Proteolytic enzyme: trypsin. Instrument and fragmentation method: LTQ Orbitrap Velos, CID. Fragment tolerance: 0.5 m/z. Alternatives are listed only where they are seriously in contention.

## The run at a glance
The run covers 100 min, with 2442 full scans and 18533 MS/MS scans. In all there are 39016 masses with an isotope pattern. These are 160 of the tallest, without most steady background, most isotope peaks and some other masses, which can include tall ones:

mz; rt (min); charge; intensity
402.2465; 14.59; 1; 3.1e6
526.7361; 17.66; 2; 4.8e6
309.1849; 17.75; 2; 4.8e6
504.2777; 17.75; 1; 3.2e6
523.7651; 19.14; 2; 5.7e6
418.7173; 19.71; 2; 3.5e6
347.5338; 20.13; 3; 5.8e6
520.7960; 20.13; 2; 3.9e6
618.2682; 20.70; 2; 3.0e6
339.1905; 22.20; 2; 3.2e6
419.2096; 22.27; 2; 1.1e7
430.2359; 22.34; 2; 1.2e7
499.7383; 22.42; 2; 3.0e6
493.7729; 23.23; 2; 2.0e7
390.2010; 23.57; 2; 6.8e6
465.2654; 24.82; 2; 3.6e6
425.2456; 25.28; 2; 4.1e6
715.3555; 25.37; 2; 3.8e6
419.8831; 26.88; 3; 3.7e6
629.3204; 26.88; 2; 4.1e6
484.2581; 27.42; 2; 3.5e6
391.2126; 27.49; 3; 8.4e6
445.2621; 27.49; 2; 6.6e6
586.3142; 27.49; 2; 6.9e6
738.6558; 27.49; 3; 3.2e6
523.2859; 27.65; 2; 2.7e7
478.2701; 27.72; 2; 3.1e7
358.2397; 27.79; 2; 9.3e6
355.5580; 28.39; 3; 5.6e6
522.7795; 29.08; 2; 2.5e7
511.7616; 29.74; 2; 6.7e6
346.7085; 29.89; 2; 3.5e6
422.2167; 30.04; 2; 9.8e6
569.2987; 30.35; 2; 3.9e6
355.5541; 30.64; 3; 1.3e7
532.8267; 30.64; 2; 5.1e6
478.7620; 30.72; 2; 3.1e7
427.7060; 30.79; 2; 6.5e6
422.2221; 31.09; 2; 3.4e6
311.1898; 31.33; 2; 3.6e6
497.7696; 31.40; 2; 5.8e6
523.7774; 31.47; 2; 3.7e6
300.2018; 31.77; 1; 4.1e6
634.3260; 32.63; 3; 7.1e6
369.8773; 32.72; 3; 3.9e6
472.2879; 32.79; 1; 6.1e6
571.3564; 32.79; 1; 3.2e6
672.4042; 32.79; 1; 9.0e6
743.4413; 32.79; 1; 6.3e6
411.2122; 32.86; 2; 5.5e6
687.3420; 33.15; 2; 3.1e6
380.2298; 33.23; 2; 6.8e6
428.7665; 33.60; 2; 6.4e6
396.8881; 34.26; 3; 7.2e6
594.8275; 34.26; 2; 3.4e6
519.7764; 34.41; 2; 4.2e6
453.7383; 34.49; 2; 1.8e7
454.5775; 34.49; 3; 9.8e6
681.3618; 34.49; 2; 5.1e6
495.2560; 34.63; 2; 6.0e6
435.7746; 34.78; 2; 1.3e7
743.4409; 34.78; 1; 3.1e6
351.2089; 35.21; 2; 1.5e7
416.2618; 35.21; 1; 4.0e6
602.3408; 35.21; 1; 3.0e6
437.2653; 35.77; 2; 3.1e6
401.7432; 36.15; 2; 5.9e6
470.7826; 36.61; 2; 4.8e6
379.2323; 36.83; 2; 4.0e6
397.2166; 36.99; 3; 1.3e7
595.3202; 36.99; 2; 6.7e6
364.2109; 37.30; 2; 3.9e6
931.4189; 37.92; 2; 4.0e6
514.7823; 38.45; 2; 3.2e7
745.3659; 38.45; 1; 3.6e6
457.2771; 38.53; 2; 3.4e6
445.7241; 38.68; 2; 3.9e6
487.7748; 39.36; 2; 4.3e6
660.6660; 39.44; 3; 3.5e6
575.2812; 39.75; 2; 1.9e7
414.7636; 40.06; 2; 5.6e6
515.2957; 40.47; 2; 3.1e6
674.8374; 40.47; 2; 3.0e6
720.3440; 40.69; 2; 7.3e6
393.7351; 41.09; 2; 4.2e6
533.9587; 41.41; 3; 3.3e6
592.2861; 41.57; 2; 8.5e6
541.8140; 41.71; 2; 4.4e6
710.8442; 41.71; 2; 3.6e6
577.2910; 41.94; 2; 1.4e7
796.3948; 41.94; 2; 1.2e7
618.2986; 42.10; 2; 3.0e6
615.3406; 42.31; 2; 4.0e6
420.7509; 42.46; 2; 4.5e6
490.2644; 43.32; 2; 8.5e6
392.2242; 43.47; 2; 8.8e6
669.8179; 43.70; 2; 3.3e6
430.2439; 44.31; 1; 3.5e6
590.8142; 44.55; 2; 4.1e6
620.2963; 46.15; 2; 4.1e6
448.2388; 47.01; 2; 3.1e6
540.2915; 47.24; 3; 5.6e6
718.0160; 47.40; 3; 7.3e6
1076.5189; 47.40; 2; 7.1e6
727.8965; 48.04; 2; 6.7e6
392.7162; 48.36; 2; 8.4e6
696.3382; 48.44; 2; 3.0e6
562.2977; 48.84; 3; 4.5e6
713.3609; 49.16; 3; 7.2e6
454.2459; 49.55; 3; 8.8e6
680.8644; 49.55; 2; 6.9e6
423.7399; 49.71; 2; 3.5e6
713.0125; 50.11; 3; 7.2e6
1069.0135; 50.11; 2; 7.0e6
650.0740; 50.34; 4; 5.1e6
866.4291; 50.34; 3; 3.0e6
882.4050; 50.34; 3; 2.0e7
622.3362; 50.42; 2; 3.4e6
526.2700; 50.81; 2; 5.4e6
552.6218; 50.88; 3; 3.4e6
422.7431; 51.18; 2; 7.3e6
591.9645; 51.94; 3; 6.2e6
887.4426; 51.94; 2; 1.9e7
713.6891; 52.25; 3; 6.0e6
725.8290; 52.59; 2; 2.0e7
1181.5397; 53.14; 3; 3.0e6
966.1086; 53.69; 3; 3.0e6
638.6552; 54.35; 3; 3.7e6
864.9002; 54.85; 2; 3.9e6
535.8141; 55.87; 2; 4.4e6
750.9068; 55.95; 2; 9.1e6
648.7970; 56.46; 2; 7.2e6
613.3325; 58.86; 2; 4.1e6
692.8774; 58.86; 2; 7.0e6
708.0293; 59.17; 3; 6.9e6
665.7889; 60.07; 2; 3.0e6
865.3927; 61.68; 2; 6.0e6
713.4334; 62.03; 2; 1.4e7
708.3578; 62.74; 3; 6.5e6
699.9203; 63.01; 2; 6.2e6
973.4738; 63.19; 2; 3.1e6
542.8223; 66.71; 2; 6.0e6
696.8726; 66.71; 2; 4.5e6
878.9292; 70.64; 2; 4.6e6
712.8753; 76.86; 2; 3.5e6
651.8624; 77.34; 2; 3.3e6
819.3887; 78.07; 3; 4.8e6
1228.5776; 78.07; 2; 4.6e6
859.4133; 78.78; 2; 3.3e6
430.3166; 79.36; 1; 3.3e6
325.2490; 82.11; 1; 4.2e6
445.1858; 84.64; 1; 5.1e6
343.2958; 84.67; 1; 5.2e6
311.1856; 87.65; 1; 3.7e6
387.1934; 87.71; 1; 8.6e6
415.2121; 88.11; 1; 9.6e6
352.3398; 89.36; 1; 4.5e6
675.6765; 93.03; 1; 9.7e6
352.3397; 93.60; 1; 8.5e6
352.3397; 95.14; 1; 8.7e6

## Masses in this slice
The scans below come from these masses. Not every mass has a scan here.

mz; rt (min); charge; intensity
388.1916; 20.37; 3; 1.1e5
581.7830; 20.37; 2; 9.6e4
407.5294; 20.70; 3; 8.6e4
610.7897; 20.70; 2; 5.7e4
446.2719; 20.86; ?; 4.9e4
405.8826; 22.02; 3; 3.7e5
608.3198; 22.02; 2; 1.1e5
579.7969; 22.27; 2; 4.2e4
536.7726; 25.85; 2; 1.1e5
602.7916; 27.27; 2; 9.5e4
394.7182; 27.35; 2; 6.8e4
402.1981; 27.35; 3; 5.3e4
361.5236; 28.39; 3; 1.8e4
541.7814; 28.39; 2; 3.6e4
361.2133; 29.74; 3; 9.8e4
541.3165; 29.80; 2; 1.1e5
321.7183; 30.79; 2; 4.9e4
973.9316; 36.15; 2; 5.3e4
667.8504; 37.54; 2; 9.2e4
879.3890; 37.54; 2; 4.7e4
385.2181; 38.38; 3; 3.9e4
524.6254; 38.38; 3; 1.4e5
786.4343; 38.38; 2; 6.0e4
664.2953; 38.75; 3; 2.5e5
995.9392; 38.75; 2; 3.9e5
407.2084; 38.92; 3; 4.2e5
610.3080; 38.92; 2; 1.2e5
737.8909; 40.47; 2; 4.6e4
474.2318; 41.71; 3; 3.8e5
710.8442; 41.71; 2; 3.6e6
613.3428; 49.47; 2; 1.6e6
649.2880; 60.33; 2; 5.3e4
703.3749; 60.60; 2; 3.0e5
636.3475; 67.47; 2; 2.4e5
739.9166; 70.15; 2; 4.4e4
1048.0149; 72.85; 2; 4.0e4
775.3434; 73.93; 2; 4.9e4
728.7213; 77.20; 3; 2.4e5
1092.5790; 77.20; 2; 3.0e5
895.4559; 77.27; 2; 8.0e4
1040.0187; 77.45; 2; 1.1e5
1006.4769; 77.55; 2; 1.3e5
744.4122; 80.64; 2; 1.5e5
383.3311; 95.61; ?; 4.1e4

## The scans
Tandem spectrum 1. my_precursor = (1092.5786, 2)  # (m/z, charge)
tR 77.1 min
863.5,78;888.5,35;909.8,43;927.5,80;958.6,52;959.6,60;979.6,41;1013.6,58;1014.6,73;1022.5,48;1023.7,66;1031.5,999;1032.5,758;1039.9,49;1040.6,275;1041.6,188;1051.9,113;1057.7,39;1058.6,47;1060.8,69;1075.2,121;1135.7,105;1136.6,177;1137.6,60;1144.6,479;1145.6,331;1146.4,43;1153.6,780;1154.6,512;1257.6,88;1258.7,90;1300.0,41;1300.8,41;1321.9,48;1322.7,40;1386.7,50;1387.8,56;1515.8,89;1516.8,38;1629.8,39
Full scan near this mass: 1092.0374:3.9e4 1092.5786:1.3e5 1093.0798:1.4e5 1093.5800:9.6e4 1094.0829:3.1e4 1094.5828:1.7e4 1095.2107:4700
Peaks accounted for: y8 863.5, y10 1031.5, y11 1144.6, y12 1257.6, y13 1386.7, y14 1515.8, b9 927.5, b10 1040.6, b11 1153.6, y10-H2O 1013.6, y10-NH3 1014.6, b10-H2O 1022.5, b11-H2O 1135.7, b11-NH3 1136.6, y10 isotope 1032.5, b10 isotope 1041.6, b11-NH3 isotope 1137.6, y11 isotope 1145.6, b11 isotope 1154.6, y14 isotope 1516.8
Sequence: NVTAGLIEEILPAGSIDNTTR (0.90)

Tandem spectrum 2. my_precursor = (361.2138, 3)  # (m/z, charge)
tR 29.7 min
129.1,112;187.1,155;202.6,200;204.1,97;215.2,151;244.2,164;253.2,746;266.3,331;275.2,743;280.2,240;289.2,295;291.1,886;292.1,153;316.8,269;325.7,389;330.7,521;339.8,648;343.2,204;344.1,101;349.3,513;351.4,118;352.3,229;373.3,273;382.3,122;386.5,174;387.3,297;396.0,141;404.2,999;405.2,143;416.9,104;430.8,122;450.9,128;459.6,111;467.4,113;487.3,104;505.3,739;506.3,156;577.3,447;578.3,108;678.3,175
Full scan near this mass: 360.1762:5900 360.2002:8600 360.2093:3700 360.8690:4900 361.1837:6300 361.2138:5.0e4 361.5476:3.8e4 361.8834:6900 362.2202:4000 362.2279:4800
Peaks accounted for: y2 204.1, y3 291.1, y4 404.2, y4++ 202.6, y5 505.3, y5++ 253.2, b5 577.3, b5++ 289.2, b6 678.3, b6++ 339.8, y1-H2O 129.1, y5-H2O 487.3, y9-H2O++ 450.9, b5-H2O++ 280.2, b6-H2O++ 330.7, b8-H2O++ 430.8, y8++ or b7++ 396.0, y4 isotope 405.2, y5 isotope 506.3, b5 isotope 578.3
Sequence: YKVSVTLSGK (0.99)

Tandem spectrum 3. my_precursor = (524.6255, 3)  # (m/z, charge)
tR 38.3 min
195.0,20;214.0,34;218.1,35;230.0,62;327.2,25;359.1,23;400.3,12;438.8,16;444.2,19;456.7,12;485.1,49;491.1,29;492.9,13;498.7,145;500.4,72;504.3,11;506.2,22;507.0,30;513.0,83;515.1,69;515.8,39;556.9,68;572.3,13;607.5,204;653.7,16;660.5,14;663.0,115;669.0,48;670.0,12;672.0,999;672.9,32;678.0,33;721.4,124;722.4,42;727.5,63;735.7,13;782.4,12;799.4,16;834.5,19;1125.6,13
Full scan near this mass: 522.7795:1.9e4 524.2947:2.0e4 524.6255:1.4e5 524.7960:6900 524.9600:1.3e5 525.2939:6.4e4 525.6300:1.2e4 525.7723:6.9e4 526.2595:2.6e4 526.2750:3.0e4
Peaks accounted for: y2 218.1, y7 799.4, y9++ 500.4, y10++ 556.9, y11++ 607.5, y12++ 672.0, b2 230.0, b3 359.1, b12++ 678.0, y12-H2O++ 663.0, b12-H2O++ 669.0
Sequence: TQETISINIKPEAK (0.99)

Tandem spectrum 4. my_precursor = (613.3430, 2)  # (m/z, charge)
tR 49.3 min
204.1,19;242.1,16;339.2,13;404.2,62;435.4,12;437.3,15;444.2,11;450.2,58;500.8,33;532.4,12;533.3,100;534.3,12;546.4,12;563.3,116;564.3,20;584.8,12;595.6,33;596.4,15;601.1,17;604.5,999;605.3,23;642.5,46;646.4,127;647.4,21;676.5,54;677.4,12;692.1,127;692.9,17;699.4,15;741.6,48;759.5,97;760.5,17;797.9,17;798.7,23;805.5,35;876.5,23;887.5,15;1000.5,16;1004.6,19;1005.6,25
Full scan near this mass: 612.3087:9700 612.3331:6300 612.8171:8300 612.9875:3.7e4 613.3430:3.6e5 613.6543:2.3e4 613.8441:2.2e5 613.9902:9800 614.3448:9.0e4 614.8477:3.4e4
Peaks accounted for: y4 404.2, y5 533.3, y6 646.4, y7 759.5, y9++ 500.8, y7-H2O 741.6, b4-NH3 450.2, b5-NH3 563.3, b6-NH3 676.5, b7-NH3 805.5, b8-NH3 876.5, b9-NH3 1005.6, prec-H2O++ 604.5, y5 isotope 534.3, b5-NH3 isotope 564.3, y6 isotope 647.4, b6-NH3 isotope 677.4, y7 isotope 760.5
Sequence: QPLQLLEAEGK (0.99)

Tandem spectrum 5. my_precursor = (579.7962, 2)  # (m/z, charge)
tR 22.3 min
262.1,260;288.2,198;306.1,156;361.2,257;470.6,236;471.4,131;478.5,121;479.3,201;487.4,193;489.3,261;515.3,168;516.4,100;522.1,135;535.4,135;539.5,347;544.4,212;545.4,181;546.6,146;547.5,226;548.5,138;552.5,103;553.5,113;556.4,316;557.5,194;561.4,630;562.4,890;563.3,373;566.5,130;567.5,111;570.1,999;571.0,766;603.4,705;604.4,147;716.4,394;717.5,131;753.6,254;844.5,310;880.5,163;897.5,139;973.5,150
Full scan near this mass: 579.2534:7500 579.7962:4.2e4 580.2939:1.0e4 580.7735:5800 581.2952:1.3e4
Peaks accounted for: y2 262.1, y3 361.2, y4 489.3, y5 603.4, y6 716.4, y7 844.5, y8 973.5, y8++ 487.4, y9++ 544.4, b5 556.4, b8 897.5, b8-NH3 880.5, y5 isotope 604.4, y6 isotope 717.5
Sequence: ANEQLNQVSR (0.99)

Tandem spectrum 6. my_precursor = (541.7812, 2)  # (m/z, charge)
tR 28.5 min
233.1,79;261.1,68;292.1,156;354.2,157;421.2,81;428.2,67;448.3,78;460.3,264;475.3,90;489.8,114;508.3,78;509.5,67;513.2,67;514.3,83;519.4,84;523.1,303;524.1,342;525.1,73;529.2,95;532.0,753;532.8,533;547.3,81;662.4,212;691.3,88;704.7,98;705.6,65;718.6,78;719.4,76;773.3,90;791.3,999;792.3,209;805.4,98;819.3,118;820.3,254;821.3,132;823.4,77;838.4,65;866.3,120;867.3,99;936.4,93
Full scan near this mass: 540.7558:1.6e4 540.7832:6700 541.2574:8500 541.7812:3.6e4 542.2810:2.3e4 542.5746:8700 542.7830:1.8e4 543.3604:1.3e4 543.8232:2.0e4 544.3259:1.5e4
Peaks accounted for: y4 448.3, y5 547.3, y6 662.4, y7 791.3, b2 292.1, b3 421.2, b7 805.4, b8 936.4, y2-NH3 261.1, y5-H2O 529.2, y7-H2O 773.3, y7 isotope 792.3
Sequence: YKEDVGIMK (0.99)

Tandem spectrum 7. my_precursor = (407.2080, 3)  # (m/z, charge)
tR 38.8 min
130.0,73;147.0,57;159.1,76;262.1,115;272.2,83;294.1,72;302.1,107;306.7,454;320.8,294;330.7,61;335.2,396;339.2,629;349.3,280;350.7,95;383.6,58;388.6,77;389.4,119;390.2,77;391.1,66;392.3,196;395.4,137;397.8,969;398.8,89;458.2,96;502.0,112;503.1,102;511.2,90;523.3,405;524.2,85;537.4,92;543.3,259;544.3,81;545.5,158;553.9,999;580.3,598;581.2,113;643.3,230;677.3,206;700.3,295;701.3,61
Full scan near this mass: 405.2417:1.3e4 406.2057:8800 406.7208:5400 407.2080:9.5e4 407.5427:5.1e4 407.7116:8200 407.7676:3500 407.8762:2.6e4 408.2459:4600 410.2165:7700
Peaks accounted for: y1 147.0, y2 262.1, y4 523.3, y5 580.3, y6 677.3, y9++ 553.9, b4 543.3, b4++ 272.2, b5++ 320.8, b6++ 349.3, b9++ 537.4, y1-NH3 130.0, y6++ or b3-H2O 339.2, immonium W 159.1, y4 isotope 524.2, b4 isotope 544.3, y5 isotope 581.2
Sequence: IKDWPGNFDK (0.99)

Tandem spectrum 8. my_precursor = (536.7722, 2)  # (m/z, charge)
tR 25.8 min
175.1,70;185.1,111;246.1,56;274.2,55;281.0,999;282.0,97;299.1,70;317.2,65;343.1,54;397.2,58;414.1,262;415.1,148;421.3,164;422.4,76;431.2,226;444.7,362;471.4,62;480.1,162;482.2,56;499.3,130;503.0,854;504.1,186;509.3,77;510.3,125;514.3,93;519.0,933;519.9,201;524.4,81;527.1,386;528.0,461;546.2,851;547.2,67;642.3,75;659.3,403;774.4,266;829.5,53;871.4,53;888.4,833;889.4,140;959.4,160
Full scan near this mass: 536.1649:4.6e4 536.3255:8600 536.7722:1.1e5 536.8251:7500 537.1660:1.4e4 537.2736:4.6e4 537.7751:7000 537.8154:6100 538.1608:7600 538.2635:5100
Peaks accounted for: y1 175.1, y2 246.1, y3 317.2, y4 431.2, y5 546.2, y6 659.3, y7 774.4, y8 888.4, y8++ 444.7, y9 959.4, y9++ 480.1, b2 185.1, b4 414.1, y8-NH3 871.4, b4-NH3 397.2, b5-H2O 509.3, a5 499.3, prec-H2O++ 528.0, y5 isotope 547.2, y8 isotope 889.4
Sequence: IANDIDNAAR (0.99)

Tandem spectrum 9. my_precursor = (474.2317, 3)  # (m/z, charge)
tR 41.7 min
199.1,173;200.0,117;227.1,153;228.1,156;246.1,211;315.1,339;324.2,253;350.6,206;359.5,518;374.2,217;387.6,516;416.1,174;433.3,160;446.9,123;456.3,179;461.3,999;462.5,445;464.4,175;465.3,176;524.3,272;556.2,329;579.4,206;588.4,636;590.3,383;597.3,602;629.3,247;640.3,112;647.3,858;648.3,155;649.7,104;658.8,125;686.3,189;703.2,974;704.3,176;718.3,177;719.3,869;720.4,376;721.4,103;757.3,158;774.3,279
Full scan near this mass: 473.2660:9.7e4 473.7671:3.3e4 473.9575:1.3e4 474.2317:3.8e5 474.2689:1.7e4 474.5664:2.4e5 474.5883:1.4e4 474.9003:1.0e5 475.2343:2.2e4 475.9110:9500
Peaks accounted for: y2 246.1, y3 374.2, y4 461.3, y5 590.3, y6 647.3, y6++ 324.2, y7 718.3, y7++ 359.5, y8++ 433.3, y11++ 597.3, b2 228.1, b5 556.2, b6 703.2, b7 774.3, b7++ 387.6, b8++ 416.1, b11++ 588.4, y6-H2O 629.3, b11-H2O++ 579.4, b10++ or y10-H2O++ 524.3, y6 isotope 648.3, b6 isotope 704.3
Sequence: NLQEAFAGESQAR (0.99)

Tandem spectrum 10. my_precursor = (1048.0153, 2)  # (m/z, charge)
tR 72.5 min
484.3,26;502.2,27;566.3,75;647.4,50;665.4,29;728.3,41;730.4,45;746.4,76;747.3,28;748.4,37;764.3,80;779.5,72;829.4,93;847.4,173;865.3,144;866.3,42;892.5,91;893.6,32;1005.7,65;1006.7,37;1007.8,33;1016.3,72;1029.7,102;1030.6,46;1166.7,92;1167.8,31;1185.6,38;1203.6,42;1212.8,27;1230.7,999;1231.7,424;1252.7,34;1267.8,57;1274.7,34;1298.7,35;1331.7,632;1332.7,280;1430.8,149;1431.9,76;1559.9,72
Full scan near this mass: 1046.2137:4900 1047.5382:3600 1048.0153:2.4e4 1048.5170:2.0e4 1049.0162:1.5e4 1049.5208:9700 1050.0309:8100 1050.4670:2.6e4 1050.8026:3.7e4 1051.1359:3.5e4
Peaks accounted for: y7 779.5, y8 892.5, y9 1005.7, y11 1230.7, y12 1331.7, y13 1430.8, y14 1559.9, b6 665.4, b7 764.3, b8 865.3, b11 1203.6, y11-H2O 1212.8, b6-H2O 647.4, b7-H2O 746.4, b8-H2O 847.4, b11-H2O 1185.6, b12-H2O 1298.7, b7-H2O isotope 747.3, b8 isotope 866.3, y8 isotope 893.6, y9 isotope 1006.7, y11 isotope 1231.7, y12 isotope 1332.7, y13 isotope 1431.9
Sequence: FDDGTEVTPQLLM[Oxidation]ESGLVK (0.90)

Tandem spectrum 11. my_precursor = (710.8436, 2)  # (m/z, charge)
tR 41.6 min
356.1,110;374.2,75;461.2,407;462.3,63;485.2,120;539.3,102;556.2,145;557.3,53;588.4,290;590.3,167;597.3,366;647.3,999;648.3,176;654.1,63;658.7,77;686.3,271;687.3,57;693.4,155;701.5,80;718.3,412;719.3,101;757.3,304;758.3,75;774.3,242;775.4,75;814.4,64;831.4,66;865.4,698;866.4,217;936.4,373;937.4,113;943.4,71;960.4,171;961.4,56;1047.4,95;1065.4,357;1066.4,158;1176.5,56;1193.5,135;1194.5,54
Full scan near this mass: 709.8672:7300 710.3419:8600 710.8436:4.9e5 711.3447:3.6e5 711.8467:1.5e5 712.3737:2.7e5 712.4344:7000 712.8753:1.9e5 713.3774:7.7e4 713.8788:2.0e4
Same neutral mass as scan 9, at another charge and at about the same time. Recurring here: scan 9's b5, b7, y3, y4, y5, y6, y7 and y11++.
Peaks accounted for: y3 374.2, y4 461.2, y5 590.3, y6 647.3, y7 718.3, y8 865.4, y9 936.4, y10 1065.4, y11 1193.5, y11++ 597.3, b3 356.1, b4 485.2, b5 556.2, b7 774.3, b8 831.4, b9 960.4, b10 1047.4, y11-NH3 1176.5, y11-H2O++ 588.4, b5-NH3 539.3, b6-NH3 686.3, b7-NH3 757.3, b8-NH3 814.4, b9-NH3 943.4, y4 isotope 462.3, b5 isotope 557.3, y6 isotope 648.3, b6-NH3 isotope 687.3, y7 isotope 719.3, b7-NH3 isotope 758.3, b7 isotope 775.4, y8 isotope 866.4, y9 isotope 937.4, b9 isotope 961.4, y10 isotope 1066.4, y11 isotope 1194.5
Sequence: NLQEAFAGESQAR (0.99)

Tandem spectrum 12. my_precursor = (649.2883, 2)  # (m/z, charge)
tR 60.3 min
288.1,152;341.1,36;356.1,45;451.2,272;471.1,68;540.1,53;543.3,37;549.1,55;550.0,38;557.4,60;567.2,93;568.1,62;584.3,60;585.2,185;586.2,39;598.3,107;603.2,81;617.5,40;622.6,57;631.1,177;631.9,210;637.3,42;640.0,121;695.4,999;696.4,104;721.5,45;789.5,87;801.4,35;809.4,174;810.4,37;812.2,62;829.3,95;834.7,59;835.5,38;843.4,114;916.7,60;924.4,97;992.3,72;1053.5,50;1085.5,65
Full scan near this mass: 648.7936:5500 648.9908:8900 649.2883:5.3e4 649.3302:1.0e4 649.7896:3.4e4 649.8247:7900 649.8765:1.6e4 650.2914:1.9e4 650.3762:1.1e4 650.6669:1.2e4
Peaks accounted for: y2 288.1, y3 451.2, y4 598.3, y5 695.4, y6 809.4, y7 924.4, y8 1053.5, b5 603.2, b3-H2O 356.1, b4-H2O 471.1, b5-H2O 585.2, b7-H2O 829.3, b8-H2O 992.3, y5 isotope 696.4, y6 isotope 810.4
Sequence: EDEN[Deamidated]NPFYLR (0.80); alternatively EDENN[Deamidated]PFYLR (0.20)
The fragments leave the site open.

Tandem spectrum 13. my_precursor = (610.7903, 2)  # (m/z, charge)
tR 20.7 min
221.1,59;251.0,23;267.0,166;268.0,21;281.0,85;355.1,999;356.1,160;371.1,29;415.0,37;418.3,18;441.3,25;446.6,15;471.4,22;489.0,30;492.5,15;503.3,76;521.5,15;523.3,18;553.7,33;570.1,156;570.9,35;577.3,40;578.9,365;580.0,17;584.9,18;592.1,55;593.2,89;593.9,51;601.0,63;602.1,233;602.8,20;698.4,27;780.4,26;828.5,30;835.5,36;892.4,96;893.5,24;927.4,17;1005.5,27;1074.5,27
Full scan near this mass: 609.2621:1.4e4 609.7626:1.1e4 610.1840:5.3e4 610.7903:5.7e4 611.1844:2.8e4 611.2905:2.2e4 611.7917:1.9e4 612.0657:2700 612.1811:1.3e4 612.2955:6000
Peaks accounted for: y3 441.3, y4 570.1, y5 698.4, y6 835.5, y7 892.4, y8 1005.5, y8++ 503.3, y9++ 553.7, b5 523.3, b7 780.4, b8 927.4, b9 1074.5, prec-H2O++ 602.1, y7 isotope 893.5
Sequence: NTLGHQEFM[Oxidation]K (0.99)

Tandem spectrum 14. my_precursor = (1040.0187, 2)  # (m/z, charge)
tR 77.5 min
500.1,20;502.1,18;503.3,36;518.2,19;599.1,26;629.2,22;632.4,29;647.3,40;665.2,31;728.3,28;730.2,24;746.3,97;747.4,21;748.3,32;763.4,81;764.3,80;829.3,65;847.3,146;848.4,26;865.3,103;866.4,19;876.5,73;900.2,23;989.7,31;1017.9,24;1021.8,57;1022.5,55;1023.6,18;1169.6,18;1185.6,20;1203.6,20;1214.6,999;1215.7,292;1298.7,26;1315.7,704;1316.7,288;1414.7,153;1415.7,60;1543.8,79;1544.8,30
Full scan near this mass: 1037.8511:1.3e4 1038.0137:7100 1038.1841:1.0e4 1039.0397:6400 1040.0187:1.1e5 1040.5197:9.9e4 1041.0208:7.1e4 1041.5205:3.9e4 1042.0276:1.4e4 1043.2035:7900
Compared with scan 10, this peptide measures about 15.99 Da lighter. Recurring here: scan 10's b6, b7, b8 and b11. Shifted by that mass: that scan's y7 to 763.4, y8 to 876.5, y9 to 989.7, y11 to 1214.6, y12 to 1315.7.
Peaks accounted for: y5 503.3, y6 632.4, y7 763.4, y8 876.5, y9 989.7, y11 1214.6, y12 1315.7, y13 1414.7, y14 1543.8, b6 665.2, b7 764.3, b8 865.3, b11 1203.6, b12 1316.7, y17-H2O++ 900.2, b5-H2O 518.2, b6-H2O 647.3, b7-H2O 746.3, b8-H2O 847.3, b11-H2O 1185.6, b7-H2O isotope 747.4, b8-H2O isotope 848.4, b8 isotope 866.4, y11 isotope 1215.7, y13 isotope 1415.7, y14 isotope 1544.8
Sequence: FDDGTEVTPQLLMESGLVK (0.99)

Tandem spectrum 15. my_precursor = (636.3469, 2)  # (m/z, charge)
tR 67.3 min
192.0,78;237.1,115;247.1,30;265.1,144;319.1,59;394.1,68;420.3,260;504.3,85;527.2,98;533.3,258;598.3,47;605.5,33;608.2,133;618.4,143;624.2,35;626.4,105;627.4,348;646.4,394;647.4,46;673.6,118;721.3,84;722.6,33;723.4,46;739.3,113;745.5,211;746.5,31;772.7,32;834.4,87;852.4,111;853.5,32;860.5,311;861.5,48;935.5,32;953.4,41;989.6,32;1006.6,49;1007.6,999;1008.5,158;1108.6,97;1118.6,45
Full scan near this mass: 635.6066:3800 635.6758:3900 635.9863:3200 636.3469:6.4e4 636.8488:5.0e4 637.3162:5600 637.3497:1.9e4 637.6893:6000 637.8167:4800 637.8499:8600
Peaks accounted for: y3 319.1, y4 420.3, y5 533.3, y6 646.4, y7 745.5, y8 860.5, y9 1007.6, y9++ 504.3, y10 1108.6, b2 265.1, b4 527.2, b5 626.4, b6 739.3, b7 852.4, b8 953.4, y9-H2O 989.6, b2-H2O 247.1, b3-H2O 394.1, b5-H2O 608.2, b6-H2O 721.3, b7-H2O 834.4, b8-H2O 935.5, b9-H2O 1006.6, a2 237.1, a5 598.3, prec-H2O++ 627.4, y6 isotope 647.4, y7 isotope 746.5, b7 isotope 853.5, y8 isotope 861.5, y9 isotope 1008.5
Sequence: YTFDVLLTATK (0.99)

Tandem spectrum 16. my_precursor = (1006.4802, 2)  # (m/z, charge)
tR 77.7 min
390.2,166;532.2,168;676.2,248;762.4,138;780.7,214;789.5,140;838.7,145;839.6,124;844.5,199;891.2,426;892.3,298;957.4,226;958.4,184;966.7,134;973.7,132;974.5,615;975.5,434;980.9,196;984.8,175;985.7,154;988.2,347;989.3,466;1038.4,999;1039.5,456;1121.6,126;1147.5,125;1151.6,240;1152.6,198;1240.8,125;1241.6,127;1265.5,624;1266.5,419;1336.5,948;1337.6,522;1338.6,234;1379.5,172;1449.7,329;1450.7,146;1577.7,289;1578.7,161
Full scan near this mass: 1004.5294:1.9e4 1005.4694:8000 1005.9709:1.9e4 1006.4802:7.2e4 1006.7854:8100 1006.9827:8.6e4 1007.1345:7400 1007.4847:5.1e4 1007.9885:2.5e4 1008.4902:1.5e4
Peaks accounted for: y3 390.2, y5 532.2, y7 762.4, y8 891.2, y9 1038.4, y10 1151.6, y11 1265.5, y12 1336.5, y13 1449.7, y14 1577.7, y14++ 789.5, y15++ 838.7, b6 676.2, b9 974.5, b10 1121.6, b12 1379.5, b8-NH3 844.5, b9-NH3 957.4, y8 isotope 892.3, b9 isotope 975.5, y9 isotope 1039.5, y10 isotope 1152.6, y11 isotope 1266.5, y12 isotope 1337.6, y13 isotope 1450.7, y14 isotope 1578.7
Sequence: DGYVQIANIFEETAANEK (0.99)

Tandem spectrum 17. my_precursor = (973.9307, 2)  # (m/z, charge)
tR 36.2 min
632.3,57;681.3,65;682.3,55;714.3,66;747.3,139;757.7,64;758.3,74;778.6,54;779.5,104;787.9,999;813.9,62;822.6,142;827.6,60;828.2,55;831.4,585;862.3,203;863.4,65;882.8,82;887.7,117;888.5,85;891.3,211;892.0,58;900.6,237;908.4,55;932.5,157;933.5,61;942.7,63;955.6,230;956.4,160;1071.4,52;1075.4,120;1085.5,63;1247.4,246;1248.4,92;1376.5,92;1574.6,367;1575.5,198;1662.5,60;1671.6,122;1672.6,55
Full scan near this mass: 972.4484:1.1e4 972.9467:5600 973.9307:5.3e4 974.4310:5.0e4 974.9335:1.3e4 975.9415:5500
Peaks accounted for: y5 632.3, y6 747.3, y7 862.3, y9 1075.4, y11 1247.4, y12 1376.5, y14 1574.6, y14++ 787.9, y15++ 831.4, y16++ 887.7, b11 1085.5, b16 1671.6, b17++ 900.6, y7 isotope 863.4, y11 isotope 1248.4, y14 isotope 1575.5, b16 isotope 1672.6
Sequence: ATLSPTEGDNVDDRAEQE (0.99)

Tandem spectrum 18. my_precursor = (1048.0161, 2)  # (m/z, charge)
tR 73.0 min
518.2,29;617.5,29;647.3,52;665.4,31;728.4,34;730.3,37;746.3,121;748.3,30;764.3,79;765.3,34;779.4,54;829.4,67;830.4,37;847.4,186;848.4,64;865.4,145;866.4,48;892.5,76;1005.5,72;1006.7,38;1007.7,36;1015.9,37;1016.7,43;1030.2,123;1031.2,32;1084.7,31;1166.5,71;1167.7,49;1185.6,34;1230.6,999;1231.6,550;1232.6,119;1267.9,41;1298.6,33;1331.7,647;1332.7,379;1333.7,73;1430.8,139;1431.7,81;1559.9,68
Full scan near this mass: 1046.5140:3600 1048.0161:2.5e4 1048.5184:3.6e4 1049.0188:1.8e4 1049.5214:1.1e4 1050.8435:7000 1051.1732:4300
Same precursor as scan 10 and at about the same time. The peaks in common include that scan's b8, y7, y8, y9, y11, y12, y13 and y14.
Peaks accounted for: y7 779.4, y8 892.5, y9 1005.5, y11 1230.6, y12 1331.7, y13 1430.8, y14 1559.9, b7 764.3, b8 865.4, b5-H2O 518.2, b6-H2O 647.3, b7-H2O 746.3, b8-H2O 847.4, b11-H2O 1185.6, b12-H2O 1298.6, b7 isotope 765.3, b8-H2O isotope 848.4, b8 isotope 866.4, y11 isotope 1231.6, y12 isotope 1332.7, y13 isotope 1431.7
Sequence: FDDGTEVTPQLLM[Oxidation]ESGLVK (0.90)

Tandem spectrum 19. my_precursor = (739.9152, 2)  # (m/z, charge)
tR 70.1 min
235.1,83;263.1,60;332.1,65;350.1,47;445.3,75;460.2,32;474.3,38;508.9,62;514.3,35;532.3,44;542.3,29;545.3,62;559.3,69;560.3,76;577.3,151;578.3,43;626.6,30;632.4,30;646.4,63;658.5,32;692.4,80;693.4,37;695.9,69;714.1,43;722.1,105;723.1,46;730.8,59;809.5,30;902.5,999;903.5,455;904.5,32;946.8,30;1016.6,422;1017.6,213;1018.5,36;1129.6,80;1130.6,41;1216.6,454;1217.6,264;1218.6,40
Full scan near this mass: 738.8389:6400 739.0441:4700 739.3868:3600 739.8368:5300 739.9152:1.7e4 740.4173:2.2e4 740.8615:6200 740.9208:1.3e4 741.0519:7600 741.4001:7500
Peaks accounted for: y4 474.3, y5 545.3, y6 692.4, y8 902.5, y9 1016.6, y9++ 508.9, y10 1129.6, y11 1216.6, y12++ 658.5, b2 263.1, b3 350.1, b5 577.3, b3-H2O 332.1, b4-H2O 445.3, b5-H2O 559.3, b5-NH3 560.3, a2 235.1, a6 646.4, b5 isotope 578.3, y6 isotope 693.4, y8 isotope 903.5, y9 isotope 1017.6, y10 isotope 1130.6, y11 isotope 1217.6
Sequence: YVSLNPLFAEVVK (0.99)

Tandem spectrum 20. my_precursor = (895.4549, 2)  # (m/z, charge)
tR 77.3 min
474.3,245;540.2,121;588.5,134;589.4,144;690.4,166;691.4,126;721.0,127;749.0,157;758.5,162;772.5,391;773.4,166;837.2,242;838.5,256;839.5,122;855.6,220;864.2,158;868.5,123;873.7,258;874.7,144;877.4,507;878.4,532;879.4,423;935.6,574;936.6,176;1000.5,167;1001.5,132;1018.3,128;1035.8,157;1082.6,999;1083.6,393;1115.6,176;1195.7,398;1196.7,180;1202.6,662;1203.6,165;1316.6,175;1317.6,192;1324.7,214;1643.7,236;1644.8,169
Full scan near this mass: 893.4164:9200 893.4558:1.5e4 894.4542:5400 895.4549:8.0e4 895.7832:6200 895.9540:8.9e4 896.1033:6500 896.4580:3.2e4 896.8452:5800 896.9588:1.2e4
Peaks accounted for: y4 474.3, y7 772.5, y8 935.6, y9 1082.6, y10 1195.7, y11 1324.7, b11 1316.6, b14 1643.7, y10-H2O++ 589.4, b6-H2O 690.4, b8-H2O 1000.5, b9-NH3 1115.6, y14++ or b7-NH3 838.5, y7 isotope 773.4, y8 isotope 936.6, b8-H2O isotope 1001.5, y9 isotope 1083.6, y10 isotope 1196.7, b14 isotope 1644.8
Sequence: NTSYEIFYNALDIVK (0.99)

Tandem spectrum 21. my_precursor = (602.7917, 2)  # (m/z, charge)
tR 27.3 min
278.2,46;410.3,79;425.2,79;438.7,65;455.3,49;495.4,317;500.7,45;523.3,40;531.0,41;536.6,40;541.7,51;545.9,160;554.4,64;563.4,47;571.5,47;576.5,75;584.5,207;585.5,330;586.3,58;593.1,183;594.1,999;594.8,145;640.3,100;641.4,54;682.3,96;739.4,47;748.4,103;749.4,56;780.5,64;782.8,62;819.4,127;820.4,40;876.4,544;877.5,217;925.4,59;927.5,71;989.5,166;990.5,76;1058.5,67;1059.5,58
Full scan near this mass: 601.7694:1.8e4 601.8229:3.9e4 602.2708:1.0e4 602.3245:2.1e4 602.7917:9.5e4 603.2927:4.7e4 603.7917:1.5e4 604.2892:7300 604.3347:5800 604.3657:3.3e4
Compared with scan 13, the neutral mass is about 16.00 Da lighter. Recurring here: that scan's b5, b7 and b8. Shifted by that mass: that scan's b9 to 1058.5, y3 to 425.2, y4 to 554.4, y5 to 682.3, y6 to 819.4.
Peaks accounted for: y2 278.2, y3 425.2, y4 554.4, y5 682.3, y6 819.4, y6++ 410.3, y7 876.4, y7++ 438.7, y8 989.5, y8++ 495.4, y9++ 545.9, b5 523.3, b7 780.5, b8 927.5, b9 1058.5, prec-H2O++ 594.1, y6 isotope 820.4, y7 isotope 877.5, y8 isotope 990.5
Sequence: NTLGHQEFMK (0.99)

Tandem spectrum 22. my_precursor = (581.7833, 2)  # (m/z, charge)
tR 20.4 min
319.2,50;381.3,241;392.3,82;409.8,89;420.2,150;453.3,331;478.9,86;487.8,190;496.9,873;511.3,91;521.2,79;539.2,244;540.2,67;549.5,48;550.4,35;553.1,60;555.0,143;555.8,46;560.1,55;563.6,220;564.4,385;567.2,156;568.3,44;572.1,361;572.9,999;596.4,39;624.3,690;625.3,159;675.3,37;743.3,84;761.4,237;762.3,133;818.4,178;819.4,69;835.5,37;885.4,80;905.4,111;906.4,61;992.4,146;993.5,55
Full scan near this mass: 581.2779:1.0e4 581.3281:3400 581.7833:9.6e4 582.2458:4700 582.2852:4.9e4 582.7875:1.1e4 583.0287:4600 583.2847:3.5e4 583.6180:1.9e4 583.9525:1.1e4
Peaks accounted for: y3 319.2, y4 420.2, y5 567.2, y6 624.3, y7 761.4, y7++ 381.3, y8 818.4, y8++ 409.8, y9 905.4, y9++ 453.3, y10 992.4, y10++ 496.9, b6 539.2, b7 596.4, b8 743.3, y10-H2O++ 487.8, b6-H2O 521.2, a6 511.3, prec-H2O++ 572.9, b6 isotope 540.2, y6 isotope 625.3, y7 isotope 762.3, y8 isotope 819.4, y9 isotope 906.4, y10 isotope 993.5
Sequence: GLSSGHGFTSGR (0.99)

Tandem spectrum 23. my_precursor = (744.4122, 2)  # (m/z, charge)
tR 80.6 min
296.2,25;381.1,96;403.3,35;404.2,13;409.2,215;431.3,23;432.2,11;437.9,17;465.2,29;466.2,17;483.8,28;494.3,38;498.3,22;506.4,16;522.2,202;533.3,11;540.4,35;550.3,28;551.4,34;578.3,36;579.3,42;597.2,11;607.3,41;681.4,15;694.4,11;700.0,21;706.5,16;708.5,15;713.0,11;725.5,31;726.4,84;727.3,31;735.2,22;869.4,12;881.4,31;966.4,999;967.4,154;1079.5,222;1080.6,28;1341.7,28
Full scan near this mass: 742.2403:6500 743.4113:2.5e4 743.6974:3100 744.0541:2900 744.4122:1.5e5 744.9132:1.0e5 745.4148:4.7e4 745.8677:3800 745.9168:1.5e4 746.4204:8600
Peaks accounted for: y5 607.3, y8 966.4, y8++ 483.8, y9 1079.5, y9++ 540.4, b3 296.2, b4 409.2, b5 522.2, b8 881.4, b12 1341.7, a4 381.1, a5 494.3, y8 isotope 967.4
Sequence: [Gln->pyro-Glu]-QIALLPYVTDLMK (0.99)

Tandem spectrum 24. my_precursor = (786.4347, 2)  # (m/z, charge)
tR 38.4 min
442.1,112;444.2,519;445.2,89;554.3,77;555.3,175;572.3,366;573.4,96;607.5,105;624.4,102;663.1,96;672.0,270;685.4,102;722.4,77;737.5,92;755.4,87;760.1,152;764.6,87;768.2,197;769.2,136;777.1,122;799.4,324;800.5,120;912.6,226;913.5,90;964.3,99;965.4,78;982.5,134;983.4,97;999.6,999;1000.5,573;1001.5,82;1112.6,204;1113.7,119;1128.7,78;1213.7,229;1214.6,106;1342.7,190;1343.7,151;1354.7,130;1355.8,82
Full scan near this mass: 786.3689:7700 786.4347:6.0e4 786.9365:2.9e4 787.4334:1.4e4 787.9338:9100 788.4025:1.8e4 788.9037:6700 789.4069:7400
Same neutral mass as scan 3, in a different charge state and at about the same time. Shared peaks include that scan's y7, y11++ and y12++.
Peaks accounted for: y4 444.2, y5 572.3, y6 685.4, y7 799.4, y8 912.6, y9 999.6, y10 1112.6, y11 1213.7, y11++ 607.5, y12 1342.7, y12++ 672.0, b10 1128.7, b12 1354.7, y5-H2O 554.3, b4-H2O 442.1, b7-H2O 755.4, b5-H2O or y5-NH3 555.3, b9-H2O or y9-NH3 982.5, y4 isotope 445.2, y7 isotope 800.5, y8 isotope 913.5, y10 isotope 1113.7, y11 isotope 1214.6, y12 isotope 1343.7, b12 isotope 1355.8
Sequence: TQETISINIKPEAK (0.99)

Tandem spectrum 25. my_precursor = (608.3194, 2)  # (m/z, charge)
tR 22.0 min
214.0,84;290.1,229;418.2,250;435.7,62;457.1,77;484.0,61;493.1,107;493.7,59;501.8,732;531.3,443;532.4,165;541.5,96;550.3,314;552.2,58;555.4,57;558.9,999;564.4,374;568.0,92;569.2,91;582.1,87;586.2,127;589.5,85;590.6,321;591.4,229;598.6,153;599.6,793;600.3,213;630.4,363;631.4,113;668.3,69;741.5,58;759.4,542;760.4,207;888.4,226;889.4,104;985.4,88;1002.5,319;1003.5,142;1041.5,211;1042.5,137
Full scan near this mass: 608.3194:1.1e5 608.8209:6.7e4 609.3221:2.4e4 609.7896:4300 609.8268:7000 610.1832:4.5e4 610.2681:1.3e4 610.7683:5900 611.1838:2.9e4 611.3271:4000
Peaks accounted for: y2 290.1, y3 418.2, y4 531.3, y5 630.4, y6 759.4, y7 888.4, y8 1002.5, y8++ 501.8, y9++ 558.9, b2 214.0, b4 457.1, b5 586.2, b9 1041.5, y6-H2O 741.5, y7-H2O++ 435.7, y8-NH3 985.4, b6-NH3 668.3, prec-H2O++ 599.6, prec-NH3++ 600.3, y4 isotope 532.4, y5 isotope 631.4, y6 isotope 760.4, y7 isotope 889.4, y8 isotope 1003.5, b9 isotope 1042.5
Sequence: VNNEEVLKDR (0.99)

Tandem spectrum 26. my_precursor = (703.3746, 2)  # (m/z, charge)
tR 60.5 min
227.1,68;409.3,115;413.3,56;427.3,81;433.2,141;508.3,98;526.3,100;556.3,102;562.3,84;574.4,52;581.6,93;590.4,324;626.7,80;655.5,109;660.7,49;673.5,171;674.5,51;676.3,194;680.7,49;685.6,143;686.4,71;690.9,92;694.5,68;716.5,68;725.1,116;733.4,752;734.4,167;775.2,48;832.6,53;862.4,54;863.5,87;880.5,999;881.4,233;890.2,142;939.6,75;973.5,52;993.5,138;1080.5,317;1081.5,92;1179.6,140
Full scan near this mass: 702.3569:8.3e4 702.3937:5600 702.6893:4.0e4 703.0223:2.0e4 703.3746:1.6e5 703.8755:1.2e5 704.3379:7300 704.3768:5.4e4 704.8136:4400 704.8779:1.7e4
Peaks accounted for: y4 433.2, y5 562.3, y6 676.3, y7 733.4, y8 880.5, y9 993.5, y10 1080.5, y11 1179.6, y11++ 590.4, b2 227.1, b4 413.3, b5 526.3, b6 673.5, b9 973.5, y8-H2O 862.4, y8-NH3 863.5, y11-H2O++ 581.6, b5-H2O 508.3, b6-H2O 655.5, prec-H2O++ 694.5, b6 isotope 674.5, y7 isotope 734.4, y8 isotope 881.4, y10 isotope 1081.5
Sequence: ILVSLFGNEGNSR (0.99)

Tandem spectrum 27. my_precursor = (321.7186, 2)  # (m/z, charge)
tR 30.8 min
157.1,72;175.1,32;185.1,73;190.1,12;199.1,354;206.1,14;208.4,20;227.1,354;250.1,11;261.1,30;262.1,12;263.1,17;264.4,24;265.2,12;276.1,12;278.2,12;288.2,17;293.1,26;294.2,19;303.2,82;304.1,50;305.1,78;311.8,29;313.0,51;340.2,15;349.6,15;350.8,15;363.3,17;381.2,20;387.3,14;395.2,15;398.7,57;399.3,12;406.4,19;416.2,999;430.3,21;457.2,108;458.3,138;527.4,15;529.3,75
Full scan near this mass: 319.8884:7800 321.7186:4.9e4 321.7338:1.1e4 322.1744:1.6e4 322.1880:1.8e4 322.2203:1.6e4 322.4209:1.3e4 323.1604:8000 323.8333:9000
Peaks accounted for: nothing assigned
Sequence: none found

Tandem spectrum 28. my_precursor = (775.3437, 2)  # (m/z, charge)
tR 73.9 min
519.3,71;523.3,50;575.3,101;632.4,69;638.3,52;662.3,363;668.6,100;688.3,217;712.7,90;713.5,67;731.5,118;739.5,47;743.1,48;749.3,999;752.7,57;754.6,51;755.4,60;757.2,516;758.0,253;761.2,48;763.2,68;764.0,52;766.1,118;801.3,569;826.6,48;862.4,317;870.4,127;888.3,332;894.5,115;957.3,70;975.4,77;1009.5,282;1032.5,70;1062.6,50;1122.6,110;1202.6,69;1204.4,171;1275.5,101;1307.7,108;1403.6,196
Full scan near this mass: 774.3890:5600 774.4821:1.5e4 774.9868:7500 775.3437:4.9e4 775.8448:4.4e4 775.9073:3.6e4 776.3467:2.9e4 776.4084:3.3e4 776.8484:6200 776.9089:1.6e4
Peaks accounted for: y5 575.3, y6 662.3, y7 749.3, y8 862.4, y9 1009.5, b5 688.3, b6 801.3, b7 888.3, b8 975.4, b10 1204.4, b11 1275.5, b12 1403.6, b7-H2O 870.4, b8-H2O 957.3, prec-H2O++ 766.1
Sequence: YDDFFLSSTQAQQ (0.99)

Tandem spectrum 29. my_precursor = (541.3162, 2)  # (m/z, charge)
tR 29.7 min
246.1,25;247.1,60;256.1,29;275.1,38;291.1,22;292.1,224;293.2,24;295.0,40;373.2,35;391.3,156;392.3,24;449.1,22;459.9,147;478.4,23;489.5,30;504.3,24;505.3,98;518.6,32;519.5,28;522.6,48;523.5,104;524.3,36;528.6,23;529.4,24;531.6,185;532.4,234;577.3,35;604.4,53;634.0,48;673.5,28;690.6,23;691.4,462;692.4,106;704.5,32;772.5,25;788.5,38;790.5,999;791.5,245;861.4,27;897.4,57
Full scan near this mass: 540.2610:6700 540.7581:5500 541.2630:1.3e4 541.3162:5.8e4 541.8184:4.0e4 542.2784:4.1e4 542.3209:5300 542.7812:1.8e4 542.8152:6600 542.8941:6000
The same neutral mass as scan 2, in a different charge state and at about the same time. The peaks in common include scan 2's b5, y3 and y5.
Peaks accounted for: y3 291.1, y5 505.3, y6 604.4, y7 691.4, y8 790.5, y9++ 459.9, b2 292.1, b3 391.3, b4 478.4, b5 577.3, b7 791.5, y7-H2O 673.5, y8-H2O 772.5, b2-NH3 275.1, b3-H2O 373.2, b8-NH3 861.4, prec-H2O++ 532.4, b3 isotope 392.3, y7 isotope 692.4
Sequence: YKVSVTLSGK (0.99)

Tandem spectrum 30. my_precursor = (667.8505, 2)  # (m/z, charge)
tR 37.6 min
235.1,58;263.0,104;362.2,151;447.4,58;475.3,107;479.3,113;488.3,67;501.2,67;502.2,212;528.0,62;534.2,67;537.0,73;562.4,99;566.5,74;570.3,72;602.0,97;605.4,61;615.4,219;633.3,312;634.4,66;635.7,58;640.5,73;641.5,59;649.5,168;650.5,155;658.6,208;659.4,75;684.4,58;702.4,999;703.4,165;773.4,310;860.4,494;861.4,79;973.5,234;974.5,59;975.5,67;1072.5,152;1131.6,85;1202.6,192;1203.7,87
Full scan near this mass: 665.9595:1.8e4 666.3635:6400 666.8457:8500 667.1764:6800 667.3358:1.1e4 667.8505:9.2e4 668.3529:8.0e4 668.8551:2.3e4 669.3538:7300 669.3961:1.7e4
Peaks accounted for: y7 702.4, y8 773.4, y9 860.4, y10 973.5, y11 1072.5, y11++ 537.0, b2 263.0, b3 362.2, b4 475.3, b5 562.4, b6 633.3, b11 1131.6, b11++ 566.5, b12 1202.6, b12++ 602.0, y5-NH3 501.2, y7-H2O 684.4, b6-H2O 615.4, a2 235.1, a4 447.4, a5 534.2, b6 isotope 634.4, y7 isotope 703.4, y9 isotope 861.4, y10 isotope 974.5, b12 isotope 1203.7
Sequence: YVVLSAPSKADAN (0.99)

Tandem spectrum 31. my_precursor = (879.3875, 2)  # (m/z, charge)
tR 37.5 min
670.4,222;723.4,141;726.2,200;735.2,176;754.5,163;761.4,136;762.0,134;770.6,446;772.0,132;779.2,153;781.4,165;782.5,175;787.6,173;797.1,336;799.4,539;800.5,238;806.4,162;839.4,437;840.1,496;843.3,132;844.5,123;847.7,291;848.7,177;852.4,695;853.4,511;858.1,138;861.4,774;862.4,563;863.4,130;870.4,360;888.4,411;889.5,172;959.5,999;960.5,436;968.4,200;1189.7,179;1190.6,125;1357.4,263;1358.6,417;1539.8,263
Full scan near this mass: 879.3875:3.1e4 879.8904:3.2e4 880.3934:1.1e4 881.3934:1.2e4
Peaks accounted for: y9 888.4, y10 959.5, b7 670.4, b8 799.4, b16 1539.8, b8-H2O 781.4, b9-H2O 852.4, b8 isotope 800.5, y9 isotope 889.5, y10 isotope 960.5
Sequence: AEEAPATEAPATEEAAAE (0.90)

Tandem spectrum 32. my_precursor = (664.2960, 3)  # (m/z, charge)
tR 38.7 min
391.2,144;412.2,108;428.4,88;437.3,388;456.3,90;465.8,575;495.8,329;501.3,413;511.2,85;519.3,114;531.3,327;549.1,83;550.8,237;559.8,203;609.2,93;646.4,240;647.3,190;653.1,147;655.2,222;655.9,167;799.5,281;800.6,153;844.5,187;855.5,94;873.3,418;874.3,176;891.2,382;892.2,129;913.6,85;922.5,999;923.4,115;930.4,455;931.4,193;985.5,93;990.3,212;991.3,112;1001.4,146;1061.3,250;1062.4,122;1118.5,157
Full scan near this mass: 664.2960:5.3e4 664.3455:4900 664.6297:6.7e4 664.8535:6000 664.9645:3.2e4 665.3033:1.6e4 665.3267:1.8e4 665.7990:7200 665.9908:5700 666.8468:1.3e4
Peaks accounted for: y3 391.2, y4 519.3, y7 873.3, y7++ 437.3, y8 930.4, y8++ 465.8, y9 1001.4, y9++ 501.3, y12++ 653.1, b8 891.2, b9 990.3, b9++ 495.8, b10 1061.3, b10++ 531.3, b11 1118.5, b11++ 559.8, b16++ 844.5, b17++ 922.5, y10++ or b11-H2O++ 550.8, b8 isotope 892.2, y8 isotope 931.4, b9 isotope 991.3, b10 isotope 1062.4
Sequence: AQDQDEGFVAGPEQQSRE (0.99)

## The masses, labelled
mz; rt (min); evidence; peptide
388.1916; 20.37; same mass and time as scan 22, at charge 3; GLSSGHGFTSGR
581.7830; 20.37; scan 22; GLSSGHGFTSGR
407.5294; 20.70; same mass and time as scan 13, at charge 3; NTLGHQEFM[Oxidation]K
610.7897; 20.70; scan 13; NTLGHQEFM[Oxidation]K
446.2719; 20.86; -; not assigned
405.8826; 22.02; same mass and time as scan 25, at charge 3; VNNEEVLKDR
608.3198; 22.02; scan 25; VNNEEVLKDR
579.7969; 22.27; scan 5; ANEQLNQVSR
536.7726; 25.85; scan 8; IANDIDNAAR
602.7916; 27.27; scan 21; NTLGHQEFMK
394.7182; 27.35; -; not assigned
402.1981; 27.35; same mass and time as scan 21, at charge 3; NTLGHQEFMK
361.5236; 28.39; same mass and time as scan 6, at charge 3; YKEDVGIMK
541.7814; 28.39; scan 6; YKEDVGIMK
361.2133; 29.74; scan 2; YKVSVTLSGK
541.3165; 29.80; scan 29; YKVSVTLSGK
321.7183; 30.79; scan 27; not assigned
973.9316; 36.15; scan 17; ATLSPTEGDNVDDRAEQE
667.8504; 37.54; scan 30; YVVLSAPSKADAN
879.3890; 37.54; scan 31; AEEAPATEAPATEEAAAE
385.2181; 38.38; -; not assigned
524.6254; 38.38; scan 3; TQETISINIKPEAK
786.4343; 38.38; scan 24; TQETISINIKPEAK
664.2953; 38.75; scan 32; AQDQDEGFVAGPEQQSRE
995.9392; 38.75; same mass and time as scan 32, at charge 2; AQDQDEGFVAGPEQQSRE
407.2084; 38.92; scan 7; IKDWPGNFDK
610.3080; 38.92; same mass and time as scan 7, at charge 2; IKDWPGNFDK
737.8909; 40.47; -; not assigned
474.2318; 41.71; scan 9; NLQEAFAGESQAR
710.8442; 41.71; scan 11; NLQEAFAGESQAR
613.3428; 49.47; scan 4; QPLQLLEAEGK
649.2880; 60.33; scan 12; EDEN[Deamidated]NPFYLR (site uncertain)
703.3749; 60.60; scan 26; ILVSLFGNEGNSR
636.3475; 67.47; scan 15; YTFDVLLTATK
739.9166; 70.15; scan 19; YVSLNPLFAEVVK
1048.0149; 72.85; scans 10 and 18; FDDGTEVTPQLLM[Oxidation]ESGLVK
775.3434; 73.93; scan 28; YDDFFLSSTQAQQ
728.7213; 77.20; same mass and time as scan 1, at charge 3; NVTAGLIEEILPAGSIDNTTR
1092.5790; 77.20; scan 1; NVTAGLIEEILPAGSIDNTTR
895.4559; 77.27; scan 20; NTSYEIFYNALDIVK
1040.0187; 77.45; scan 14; FDDGTEVTPQLLMESGLVK
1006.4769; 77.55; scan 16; DGYVQIANIFEETAANEK
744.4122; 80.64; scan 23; [Gln->pyro-Glu]-QIALLPYVTDLMK
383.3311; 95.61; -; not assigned